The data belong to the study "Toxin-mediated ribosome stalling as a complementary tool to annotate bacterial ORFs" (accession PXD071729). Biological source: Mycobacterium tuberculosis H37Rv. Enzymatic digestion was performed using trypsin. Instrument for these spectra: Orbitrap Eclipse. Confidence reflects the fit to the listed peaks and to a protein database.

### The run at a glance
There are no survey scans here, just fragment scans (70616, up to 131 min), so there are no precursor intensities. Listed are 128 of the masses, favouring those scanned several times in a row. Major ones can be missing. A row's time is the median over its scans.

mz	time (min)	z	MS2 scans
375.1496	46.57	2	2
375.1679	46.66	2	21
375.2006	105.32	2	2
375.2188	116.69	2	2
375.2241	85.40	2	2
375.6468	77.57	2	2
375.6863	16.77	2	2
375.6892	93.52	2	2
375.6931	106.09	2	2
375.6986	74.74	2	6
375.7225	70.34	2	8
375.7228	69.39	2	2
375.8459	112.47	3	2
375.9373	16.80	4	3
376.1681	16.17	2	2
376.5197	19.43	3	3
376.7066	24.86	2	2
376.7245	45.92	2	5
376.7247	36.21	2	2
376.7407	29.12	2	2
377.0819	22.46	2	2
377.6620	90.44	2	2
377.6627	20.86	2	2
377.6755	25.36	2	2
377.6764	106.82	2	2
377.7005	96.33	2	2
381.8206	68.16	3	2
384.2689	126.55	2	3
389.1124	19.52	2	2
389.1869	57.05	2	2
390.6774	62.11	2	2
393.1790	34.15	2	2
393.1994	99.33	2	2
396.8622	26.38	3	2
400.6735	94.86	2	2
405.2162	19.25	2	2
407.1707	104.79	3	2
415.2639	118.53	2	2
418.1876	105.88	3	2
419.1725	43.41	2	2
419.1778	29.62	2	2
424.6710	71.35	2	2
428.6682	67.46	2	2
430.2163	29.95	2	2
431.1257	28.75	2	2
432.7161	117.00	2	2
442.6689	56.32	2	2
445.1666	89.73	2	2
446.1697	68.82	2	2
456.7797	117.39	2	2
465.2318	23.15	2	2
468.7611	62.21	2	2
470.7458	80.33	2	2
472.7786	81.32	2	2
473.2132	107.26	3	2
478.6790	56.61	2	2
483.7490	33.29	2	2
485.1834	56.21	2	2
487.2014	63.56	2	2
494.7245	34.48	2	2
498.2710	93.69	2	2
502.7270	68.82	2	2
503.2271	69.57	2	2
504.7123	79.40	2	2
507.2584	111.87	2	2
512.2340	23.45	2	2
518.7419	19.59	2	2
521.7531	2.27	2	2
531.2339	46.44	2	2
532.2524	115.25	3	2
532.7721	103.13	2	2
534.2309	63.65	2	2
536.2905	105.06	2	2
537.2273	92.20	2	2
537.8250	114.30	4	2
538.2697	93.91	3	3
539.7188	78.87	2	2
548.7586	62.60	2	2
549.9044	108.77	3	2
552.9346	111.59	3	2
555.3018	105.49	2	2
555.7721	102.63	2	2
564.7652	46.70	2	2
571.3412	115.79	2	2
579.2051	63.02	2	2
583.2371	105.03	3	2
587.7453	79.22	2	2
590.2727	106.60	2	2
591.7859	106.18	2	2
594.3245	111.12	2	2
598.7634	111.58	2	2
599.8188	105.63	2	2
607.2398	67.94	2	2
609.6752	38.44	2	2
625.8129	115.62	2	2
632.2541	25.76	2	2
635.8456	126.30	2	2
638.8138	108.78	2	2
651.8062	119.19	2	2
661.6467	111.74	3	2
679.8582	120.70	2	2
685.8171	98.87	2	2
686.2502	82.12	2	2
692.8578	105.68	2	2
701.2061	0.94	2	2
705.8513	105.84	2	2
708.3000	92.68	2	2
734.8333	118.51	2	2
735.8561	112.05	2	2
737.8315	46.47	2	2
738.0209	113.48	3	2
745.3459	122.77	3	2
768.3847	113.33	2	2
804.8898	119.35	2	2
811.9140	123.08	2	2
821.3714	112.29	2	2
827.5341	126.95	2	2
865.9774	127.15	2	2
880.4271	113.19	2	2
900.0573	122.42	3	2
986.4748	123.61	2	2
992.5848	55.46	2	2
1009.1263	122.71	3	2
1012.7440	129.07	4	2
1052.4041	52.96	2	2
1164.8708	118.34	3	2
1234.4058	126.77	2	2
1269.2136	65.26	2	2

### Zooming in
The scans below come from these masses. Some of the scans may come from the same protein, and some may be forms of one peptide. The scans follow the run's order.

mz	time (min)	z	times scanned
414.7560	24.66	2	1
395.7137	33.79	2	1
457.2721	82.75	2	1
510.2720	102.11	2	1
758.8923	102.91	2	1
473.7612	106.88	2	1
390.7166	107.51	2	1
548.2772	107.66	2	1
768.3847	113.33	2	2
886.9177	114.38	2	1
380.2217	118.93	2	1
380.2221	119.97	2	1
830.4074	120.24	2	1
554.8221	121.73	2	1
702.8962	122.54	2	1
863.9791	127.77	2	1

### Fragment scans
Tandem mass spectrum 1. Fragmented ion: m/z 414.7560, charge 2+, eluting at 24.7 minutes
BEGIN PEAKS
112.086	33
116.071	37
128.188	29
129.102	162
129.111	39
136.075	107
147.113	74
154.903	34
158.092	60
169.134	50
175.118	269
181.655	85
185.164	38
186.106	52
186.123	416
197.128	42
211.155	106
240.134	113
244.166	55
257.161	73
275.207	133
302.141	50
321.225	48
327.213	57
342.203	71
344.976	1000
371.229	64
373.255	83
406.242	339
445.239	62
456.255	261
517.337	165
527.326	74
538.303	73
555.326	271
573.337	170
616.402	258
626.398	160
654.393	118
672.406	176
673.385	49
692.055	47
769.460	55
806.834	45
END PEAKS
Matched peaks:
mz,ion
175.118,y1 +R
373.255,y3 +VV
573.337,y5 +AE
672.406,y6 +V
327.213,b3 +RVA
456.255,b4 +E
555.326,b5 +V
654.393,b6 +V
158.092,y1-NH3
257.161,y2-NH3
538.303,b5-NH3
129.111,a1
527.326,a5
626.398,a6
406.242,p-NH3++
112.086,Imm-R-NH3
Call: RVAEVVR - 99%
Source protein: Probable cold shock-like protein B CspB (cspB, I6WZM9)

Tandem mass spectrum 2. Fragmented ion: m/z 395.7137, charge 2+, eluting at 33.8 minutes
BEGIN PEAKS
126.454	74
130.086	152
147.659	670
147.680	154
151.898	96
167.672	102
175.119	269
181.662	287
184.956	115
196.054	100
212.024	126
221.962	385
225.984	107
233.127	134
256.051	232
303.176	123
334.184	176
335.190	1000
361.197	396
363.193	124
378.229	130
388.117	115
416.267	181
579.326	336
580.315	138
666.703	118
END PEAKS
Matched peaks:
mz,ion
175.119,y1 +R
303.176,y2 +Q
416.267,y3 +L
579.326,y4 +Y
Call: GGPYLQR - 85%
Source protein: Mce-family protein Mce1A (mce1A, Q79FZ9)

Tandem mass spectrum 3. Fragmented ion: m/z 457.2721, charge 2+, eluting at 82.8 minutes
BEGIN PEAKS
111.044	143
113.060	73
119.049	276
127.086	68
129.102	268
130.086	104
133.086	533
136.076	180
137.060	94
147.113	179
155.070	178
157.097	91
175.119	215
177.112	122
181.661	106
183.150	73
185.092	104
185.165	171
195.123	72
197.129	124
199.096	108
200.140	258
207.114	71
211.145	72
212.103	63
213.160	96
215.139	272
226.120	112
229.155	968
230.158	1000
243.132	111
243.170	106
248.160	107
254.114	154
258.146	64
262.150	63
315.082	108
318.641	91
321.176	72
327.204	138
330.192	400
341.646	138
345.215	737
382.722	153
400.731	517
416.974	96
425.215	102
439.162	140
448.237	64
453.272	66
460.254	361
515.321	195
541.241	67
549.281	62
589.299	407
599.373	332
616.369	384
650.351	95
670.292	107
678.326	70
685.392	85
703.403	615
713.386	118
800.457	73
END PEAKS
Matched peaks:
mz,ion
175.119,y1 +R
616.369,y4 +RVW
703.403,y5 +S
800.457,y6 +P
400.731,y6++
211.145,b2 +LP
685.392,y5-H2O
183.150,a2
Call: LPSRVWR - 30%
Source protein: UDP-N-acetylglucosamine--N-acetylmuramyl-(pentapeptide) pyrophosphoryl-undecaprenol N-acetylglucosamine transferase (murG, P9WJK9), if the peptide is right

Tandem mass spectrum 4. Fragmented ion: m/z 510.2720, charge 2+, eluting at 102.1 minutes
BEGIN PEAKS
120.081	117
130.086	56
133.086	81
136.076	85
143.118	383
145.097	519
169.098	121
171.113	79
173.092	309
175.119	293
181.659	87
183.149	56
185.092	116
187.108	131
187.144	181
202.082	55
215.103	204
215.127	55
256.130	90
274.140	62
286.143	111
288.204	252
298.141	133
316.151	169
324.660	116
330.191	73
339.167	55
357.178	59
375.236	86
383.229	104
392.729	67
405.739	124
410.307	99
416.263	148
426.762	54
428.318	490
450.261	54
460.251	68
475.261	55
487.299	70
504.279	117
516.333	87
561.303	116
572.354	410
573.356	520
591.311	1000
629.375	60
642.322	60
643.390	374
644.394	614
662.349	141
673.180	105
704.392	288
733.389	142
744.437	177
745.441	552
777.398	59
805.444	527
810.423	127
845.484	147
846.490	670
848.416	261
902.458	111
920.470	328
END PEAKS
Matched peaks:
mz,ion
175.119,y1 +R
375.236,y3 +VT
504.279,y4 +E
591.311,y5 +S
704.392,y6 +I
805.444,y7 +T
920.470,y8 +D
215.103,b2 +VD
316.151,b3 +T
902.458,y8-H2O
298.141,b3-H2O
187.108,a2
Call: VDTISEVTR - 99%
Source protein: Mce-family protein Mce1A (mce1A, Q79FZ9)
Probably mixed in: GIDATTGDLR (2+), giving b2 171.113, y2 288.204, b4 357.178, y4 460.251, y5 561.303, y6 662.349, y7 733.389, y8 848.416

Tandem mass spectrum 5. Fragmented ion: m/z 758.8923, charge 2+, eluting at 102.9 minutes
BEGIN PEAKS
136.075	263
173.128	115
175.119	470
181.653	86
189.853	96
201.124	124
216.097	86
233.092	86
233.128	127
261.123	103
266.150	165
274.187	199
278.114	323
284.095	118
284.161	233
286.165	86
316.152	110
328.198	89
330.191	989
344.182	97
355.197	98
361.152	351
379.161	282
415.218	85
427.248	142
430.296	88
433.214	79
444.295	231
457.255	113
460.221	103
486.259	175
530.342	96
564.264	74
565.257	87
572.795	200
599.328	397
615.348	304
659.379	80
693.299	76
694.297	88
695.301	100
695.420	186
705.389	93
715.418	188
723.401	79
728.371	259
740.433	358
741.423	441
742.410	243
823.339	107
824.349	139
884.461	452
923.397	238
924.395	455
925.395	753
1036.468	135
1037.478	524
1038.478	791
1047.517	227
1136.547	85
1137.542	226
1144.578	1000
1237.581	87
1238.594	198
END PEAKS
Matched peaks:
mz,ion
175.119,y1 +R
599.328,y5
728.371,y6 +E
884.461,y8 +GV
1047.517,y9 +Y
1144.578,y10 +P
572.795,y10++
201.124,b2 +LS
284.161,b3-H2O
355.197,b4-H2O
173.128,a2
136.075,Imm-Y
Call: LSTAPYGVEPQQAR - 99%
Source protein: tRNA pseudouridine synthase A (truA, P9WHP9)

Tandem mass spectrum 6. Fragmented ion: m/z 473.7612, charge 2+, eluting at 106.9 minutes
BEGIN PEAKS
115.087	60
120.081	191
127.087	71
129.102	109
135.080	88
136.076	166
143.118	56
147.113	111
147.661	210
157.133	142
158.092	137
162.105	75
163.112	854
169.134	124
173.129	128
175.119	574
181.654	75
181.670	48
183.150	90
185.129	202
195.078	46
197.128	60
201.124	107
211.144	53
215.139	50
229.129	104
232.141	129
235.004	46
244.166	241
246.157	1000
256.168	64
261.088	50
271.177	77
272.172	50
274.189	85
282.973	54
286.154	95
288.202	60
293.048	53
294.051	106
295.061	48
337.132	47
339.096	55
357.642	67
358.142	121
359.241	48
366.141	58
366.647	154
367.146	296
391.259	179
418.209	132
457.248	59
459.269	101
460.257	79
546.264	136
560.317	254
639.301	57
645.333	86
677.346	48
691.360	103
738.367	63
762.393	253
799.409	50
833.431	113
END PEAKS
Matched peaks:
mz,ion
175.119,y1 +R
246.157,y2 +A
459.269,y5 +AAA
560.317,y6 +T
691.360,y7 +M
762.393,y8 +A
833.431,y9 +A
185.129,b2 +LA
256.168,b3 +A
158.092,y1-NH3
229.129,y2-NH3
157.133,a2
Call: LAAMTAAAAR - 99%
Source protein: UDP-N-acetylglucosamine--N-acetylmuramyl-(pentapeptide) pyrophosphoryl-undecaprenol N-acetylglucosamine transferase (murG, P9WJK9)

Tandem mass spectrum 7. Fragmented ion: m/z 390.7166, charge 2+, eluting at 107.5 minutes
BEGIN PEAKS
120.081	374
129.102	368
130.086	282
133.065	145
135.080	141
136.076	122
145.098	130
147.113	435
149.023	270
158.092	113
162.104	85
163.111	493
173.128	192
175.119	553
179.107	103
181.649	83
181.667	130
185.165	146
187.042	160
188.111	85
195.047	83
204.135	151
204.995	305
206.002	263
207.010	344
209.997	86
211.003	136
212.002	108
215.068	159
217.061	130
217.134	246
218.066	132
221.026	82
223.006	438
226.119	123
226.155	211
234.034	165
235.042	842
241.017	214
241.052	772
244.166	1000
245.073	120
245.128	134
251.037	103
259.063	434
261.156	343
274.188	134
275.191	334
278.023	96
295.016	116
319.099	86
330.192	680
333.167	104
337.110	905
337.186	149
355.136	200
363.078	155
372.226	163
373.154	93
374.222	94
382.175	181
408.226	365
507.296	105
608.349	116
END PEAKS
Matched peaks:
mz,ion
147.113,y1 +K
204.135,y2 +G
261.156,y3 +G
408.226,y4 +F
507.296,y5 +V
608.349,y6 +T
129.102,y1-H2O
130.086,y1-NH3
145.098,a2
120.081,Imm-F
Call: ATTVFGGK - 90%
Source protein: Mce-family protein Mce1A (mce1A, Q79FZ9)

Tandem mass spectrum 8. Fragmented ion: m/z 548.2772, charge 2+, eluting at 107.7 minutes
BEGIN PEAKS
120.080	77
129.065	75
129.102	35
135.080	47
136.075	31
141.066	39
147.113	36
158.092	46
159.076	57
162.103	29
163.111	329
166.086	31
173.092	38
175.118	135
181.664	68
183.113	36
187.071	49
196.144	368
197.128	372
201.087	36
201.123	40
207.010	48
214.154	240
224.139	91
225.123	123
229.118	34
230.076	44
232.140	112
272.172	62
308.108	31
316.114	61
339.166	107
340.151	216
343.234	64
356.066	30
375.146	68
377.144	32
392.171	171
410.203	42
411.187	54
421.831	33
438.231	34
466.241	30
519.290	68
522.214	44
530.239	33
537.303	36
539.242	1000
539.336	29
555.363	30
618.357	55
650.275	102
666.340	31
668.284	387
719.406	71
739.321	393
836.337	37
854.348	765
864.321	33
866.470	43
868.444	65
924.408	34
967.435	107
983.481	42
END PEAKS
Matched peaks:
mz,ion
175.118,y1 +R
519.290,y5
618.357,y6 +V
719.406,y7 +T
866.470,y8 +F
230.076,b2 +ND
377.144,b3 +F
158.092,y1-NH3
120.080,Imm-F
Call: NDFTVSAVSR - 90%
Source protein: Cell division protein CrgA (crgA, P9WP57)
Probably mixed in: QLDAEFC[Carbamidomethyl]GR (2+), giving y2 232.140, y3 392.171, y5 668.284, y6 739.321, y7 854.348

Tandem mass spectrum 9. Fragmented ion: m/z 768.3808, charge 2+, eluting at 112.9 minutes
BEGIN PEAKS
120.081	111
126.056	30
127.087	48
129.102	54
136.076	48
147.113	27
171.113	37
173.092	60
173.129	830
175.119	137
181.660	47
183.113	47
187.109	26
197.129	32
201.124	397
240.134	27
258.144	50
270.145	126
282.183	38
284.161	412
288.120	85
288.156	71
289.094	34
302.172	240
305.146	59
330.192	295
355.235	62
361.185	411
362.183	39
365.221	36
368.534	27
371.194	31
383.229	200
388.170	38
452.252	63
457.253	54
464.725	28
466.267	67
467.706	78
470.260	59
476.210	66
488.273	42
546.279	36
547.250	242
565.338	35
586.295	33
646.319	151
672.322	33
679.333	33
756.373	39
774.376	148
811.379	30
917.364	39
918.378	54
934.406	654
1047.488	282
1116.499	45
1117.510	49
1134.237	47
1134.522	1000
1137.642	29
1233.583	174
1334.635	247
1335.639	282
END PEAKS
Matched peaks: -
Call: unassigned
Several fragments fit a peptide of similar m/z: TVTVSIC[Carbamidomethyl]QVADGER (2+), giving y1 175.119, b2 201.124, b3 302.172, y3 361.185, y4 476.210, b5 488.273, y5 547.250, y6 646.319, y7 774.376, y8 934.406, y9 1047.488, y10 1134.522, y11 1233.583, y12 1334.635

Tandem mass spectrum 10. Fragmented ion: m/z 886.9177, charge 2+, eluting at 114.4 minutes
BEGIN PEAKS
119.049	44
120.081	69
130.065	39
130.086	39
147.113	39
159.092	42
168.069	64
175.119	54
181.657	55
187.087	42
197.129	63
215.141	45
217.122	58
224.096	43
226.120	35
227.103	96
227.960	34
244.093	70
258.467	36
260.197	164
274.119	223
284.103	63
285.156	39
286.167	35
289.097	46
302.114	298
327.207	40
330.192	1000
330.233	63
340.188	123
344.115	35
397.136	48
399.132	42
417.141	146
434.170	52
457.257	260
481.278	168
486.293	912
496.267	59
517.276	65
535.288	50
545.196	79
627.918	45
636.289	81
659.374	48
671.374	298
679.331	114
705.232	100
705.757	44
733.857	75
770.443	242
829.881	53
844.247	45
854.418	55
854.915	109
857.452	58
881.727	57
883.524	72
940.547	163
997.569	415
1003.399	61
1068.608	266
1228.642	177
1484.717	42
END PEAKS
Matched peaks:
mz,ion
147.113,y1 +K
260.197,y2 +I
486.293,y4 +PE
671.374,y6 +GQ
770.443,y7 +V
883.524,y8 +I
940.547,y9 +G
997.569,y10 +G
1068.608,y11 +A
1228.642,y12 +C[Carbamidomethyl]
302.114,b2 +DW
417.141,b3 +D
545.196,b4 +Q
705.232,b5 +C[Carbamidomethyl]
1003.399,b9
130.086,y1-NH3
284.103,b2-H2O
399.132,b3-H2O
274.119,a2
226.120,internal QP
227.103,internal PE
244.093,internal DQ
285.156,internal VGQ
289.097,internal QC[Carbamidomethyl]
340.188,internal PEI
159.092,Imm-W
Call: DWDQC[Carbamidomethyl]AGGIVGQPEIK - 99%
Source protein: Possible carboxylase (Rv1722, P71980)

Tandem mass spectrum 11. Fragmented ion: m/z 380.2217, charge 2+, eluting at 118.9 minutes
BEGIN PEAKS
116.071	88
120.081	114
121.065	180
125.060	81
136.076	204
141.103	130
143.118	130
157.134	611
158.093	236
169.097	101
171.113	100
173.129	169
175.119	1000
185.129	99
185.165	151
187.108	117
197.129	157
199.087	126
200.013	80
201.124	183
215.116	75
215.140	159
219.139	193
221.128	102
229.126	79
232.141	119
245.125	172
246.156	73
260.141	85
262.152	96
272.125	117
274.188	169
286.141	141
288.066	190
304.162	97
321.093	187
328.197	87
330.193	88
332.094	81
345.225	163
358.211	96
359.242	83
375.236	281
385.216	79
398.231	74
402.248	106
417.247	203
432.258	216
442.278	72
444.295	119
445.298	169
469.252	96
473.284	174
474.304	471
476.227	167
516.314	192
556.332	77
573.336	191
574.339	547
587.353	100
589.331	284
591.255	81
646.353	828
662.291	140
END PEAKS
Matched peaks:
mz,ion
175.119,y1 +R
262.152,y2 +S
375.236,y3 +L
474.304,y4 +V
589.331,y5 +D
646.353,y6 +G
171.113,b2 +LG
286.141,b3 +D
158.093,y1-NH3
245.125,y2-NH3
358.211,y3-NH3
143.118,a2
272.125,internal GDV
Call: LGDVLSR - 99%
Source protein: Possible carboxylase (Rv1722, P71980)

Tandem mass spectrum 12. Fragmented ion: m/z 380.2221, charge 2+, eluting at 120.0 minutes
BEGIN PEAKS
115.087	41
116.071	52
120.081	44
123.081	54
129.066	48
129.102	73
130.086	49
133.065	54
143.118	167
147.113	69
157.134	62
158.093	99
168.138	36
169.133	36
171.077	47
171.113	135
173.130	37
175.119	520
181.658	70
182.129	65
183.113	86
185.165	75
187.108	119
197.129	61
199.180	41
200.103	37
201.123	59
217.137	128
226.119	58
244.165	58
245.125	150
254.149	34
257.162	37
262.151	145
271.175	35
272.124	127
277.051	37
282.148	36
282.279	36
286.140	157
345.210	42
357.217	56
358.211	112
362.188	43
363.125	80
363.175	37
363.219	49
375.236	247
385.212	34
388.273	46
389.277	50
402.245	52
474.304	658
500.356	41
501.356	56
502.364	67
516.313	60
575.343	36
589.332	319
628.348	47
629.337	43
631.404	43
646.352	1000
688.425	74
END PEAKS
Same precursor as scan 11. Shared peaks include scan 11's b2, b3, y1, y2, y3, y4, y5 and y6.
Matched peaks:
mz,ion
175.119,y1 +R
262.151,y2 +S
375.236,y3 +L
474.304,y4 +V
589.332,y5 +D
646.352,y6 +G
171.113,b2 +LG
286.140,b3 +D
385.212,b4 +V
158.093,y1-NH3
245.125,y2-NH3
358.211,y3-NH3
628.348,y6-H2O
143.118,a2
173.130,internal LS-CO
183.113,internal LS-H2O
201.123,internal LS
272.124,internal GDV
Call: LGDVLSR - 99%
Source protein: Possible carboxylase (Rv1722, P71980)

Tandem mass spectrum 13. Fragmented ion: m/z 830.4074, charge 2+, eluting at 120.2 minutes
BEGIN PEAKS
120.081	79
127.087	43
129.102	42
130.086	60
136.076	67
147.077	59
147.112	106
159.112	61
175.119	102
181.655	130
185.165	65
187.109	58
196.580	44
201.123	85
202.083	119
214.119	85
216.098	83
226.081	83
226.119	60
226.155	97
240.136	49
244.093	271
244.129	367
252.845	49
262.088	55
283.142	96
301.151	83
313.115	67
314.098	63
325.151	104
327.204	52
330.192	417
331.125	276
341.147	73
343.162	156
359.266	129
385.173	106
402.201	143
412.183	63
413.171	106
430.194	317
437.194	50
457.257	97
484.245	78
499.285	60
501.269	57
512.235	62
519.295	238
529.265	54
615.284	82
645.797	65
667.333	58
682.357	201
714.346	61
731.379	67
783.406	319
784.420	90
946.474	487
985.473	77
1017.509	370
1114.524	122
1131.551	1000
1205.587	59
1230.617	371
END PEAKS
Matched peaks:
mz,ion
147.112,y1 +K
359.266,y3 +LV
519.295,y4 +C[Carbamidomethyl]
682.357,y5 +Y
783.406,y6 +T
946.474,y7 +Y
1017.509,y8 +A
1131.551,y9 +N
1230.617,y10 +V
187.109,b2 +VS
301.151,b3 +N
430.194,b4 +E
529.265,b5 +V
714.346,b7 +NA
129.102,y1-H2O
130.086,y1-NH3
1114.524,y9-NH3
283.142,b3-H2O
412.183,b4-H2O
413.171,b4-NH3
512.235,b5-NH3
159.112,a2
402.201,a4
501.269,a5
202.083,internal SN
214.119,internal VN
216.098,internal NE-CO
226.081,internal NE-H2O
244.093,internal NE
313.115,internal SNE-H2O
325.151,internal NEV-H2O
331.125,internal SNE
343.162,internal NEV
136.076,Imm-Y
Call: VSNEVNAYTYC[Carbamidomethyl]LVK - 99%
Source protein: Siderophore export accessory protein MmpS4 (mmpS4, P9WJS9)

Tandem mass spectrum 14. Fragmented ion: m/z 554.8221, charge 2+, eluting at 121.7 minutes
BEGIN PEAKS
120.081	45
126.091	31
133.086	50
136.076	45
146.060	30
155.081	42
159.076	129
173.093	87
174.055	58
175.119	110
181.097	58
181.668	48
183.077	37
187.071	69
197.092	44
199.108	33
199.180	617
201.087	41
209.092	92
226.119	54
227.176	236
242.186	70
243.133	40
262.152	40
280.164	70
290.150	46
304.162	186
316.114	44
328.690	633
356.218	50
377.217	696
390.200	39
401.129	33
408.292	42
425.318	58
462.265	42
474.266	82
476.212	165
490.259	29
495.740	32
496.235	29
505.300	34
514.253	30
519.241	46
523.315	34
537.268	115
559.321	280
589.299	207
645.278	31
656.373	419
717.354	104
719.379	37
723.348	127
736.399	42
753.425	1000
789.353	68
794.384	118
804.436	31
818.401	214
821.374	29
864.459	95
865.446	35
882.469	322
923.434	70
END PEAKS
Matched peaks:
mz,ion
175.119,y1 +R
262.152,y2 +S
462.265,y4 +SL
559.321,y5 +P
280.164,y5++
656.373,y6 +P
328.690,y6++
753.425,y7 +P
377.217,y7++
882.469,y8 +E
227.176,b2 +LI
356.218,b3 +E
736.399,y7-NH3
864.459,y8-H2O
865.446,y8-NH3
199.180,a2
243.133,internal IE
Call: LIEPPPSLSR - 99%
Source protein: Probable cold shock-like protein B CspB (cspB, I6WZM9)

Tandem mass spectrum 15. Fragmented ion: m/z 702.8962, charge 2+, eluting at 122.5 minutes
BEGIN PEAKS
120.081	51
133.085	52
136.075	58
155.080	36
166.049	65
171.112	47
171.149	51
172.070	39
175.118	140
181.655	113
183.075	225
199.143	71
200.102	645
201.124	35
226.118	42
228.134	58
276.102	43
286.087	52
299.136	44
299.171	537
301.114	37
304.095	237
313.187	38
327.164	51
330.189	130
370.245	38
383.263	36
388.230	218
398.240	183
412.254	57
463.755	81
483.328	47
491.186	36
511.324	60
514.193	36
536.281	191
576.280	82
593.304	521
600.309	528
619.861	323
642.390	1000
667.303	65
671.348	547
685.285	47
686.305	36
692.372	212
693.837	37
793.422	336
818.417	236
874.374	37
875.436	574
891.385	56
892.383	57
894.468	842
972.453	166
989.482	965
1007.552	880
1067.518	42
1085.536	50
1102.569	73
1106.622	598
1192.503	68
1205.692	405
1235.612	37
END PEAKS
Matched peaks:
mz,ion
175.118,y1 +R
536.281,y4 +PYT
593.304,y5 +G
692.372,y6 +V
793.422,y7 +T
894.468,y8 +T
1007.552,y9 +L
1106.622,y10 +V
1205.692,y11 +V
200.102,b2 +AQ
299.171,b3 +V
398.240,b4 +V
511.324,b5 +L
576.280,y5-NH3
183.075,b2-NH3
370.245,a4
483.328,a5
155.080,internal GP
171.149,internal VV-CO
199.143,internal VV
201.124,internal TV
228.134,internal QV
136.075,Imm-Y
Call: AQVVLTTVGPYTR - 99%
Source protein: Trans-acting enoyl reductase (Rv2953, P9WGV5)
Probably mixed in: GDMINGFAPDAAAR (2+), giving b3 304.095, y4 388.230, y6 600.309, y7 671.348, y8 818.417, y9 875.436, y10 989.482, y11 1102.569

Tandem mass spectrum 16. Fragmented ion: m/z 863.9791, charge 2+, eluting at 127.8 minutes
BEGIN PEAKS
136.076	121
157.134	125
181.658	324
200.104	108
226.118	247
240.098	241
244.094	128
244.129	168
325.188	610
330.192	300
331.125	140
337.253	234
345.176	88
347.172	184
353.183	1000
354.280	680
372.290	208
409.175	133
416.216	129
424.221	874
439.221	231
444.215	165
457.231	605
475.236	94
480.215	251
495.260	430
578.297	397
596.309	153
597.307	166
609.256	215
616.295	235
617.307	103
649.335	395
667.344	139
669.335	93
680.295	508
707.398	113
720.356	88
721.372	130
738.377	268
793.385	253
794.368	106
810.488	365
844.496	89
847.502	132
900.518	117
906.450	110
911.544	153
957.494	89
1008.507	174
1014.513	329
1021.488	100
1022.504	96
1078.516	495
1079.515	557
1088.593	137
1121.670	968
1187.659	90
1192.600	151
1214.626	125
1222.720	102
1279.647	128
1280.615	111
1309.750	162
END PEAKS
Matched peaks:
mz,ion
810.488,y8
911.544,y9 +T
1121.670,y11 +PL
1222.720,y12 +T
1309.750,y13 +S
200.104,b2 +AQ
347.172,b3 +F
Call: AQFASTPLTPAAPIVSR - 90%
Source protein: Possible carboxylase (Rv1722, P71980)

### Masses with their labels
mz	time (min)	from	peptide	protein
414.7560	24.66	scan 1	RVAEVVR	cspB
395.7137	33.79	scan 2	GGPYLQR	mce1A
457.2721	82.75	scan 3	LPSRVWR (only a guess)	murG, if the peptide is right
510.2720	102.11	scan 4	VDTISEVTR	mce1A
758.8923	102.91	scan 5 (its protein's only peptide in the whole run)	LSTAPYGVEPQQAR	truA (rests on one peptide)
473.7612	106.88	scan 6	LAAMTAAAAR	murG
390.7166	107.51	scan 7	ATTVFGGK	mce1A
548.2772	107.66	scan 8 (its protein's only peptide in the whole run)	NDFTVSAVSR	crgA (rests on one peptide)
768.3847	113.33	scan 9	no label	-
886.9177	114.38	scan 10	DWDQC[Carbamidomethyl]AGGIVGQPEIK	Possible carboxylase (P71980)
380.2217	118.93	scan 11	LGDVLSR	Possible carboxylase (P71980)
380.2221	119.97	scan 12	LGDVLSR	Possible carboxylase (P71980)
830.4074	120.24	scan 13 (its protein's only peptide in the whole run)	VSNEVNAYTYC[Carbamidomethyl]LVK	mmpS4 (rests on one peptide)
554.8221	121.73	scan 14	LIEPPPSLSR	cspB
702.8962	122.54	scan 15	AQVVLTTVGPYTR	Rv2953
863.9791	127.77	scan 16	AQFASTPLTPAAPIVSR	Possible carboxylase (P71980)

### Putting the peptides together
- Scans 1 and 14: 2 peptides of Probable cold shock-like protein B CspB (cspB, I6WZM9). These scans cover residues 64-73 and 121-127 of its 135 residues.
- Scans 2, 4 and 7: 3 peptides of Mce-family protein Mce1A (mce1A, Q79FZ9). These scans cover residues 74-82, 112-119 and 270-276 of its 454 residues.
- Scans 10, 11, 12 and 16: 3 peptides of Possible carboxylase (Rv1722, P71980). These scans cover residues 205-220, 288-294 and 473-489 of its 494 residues.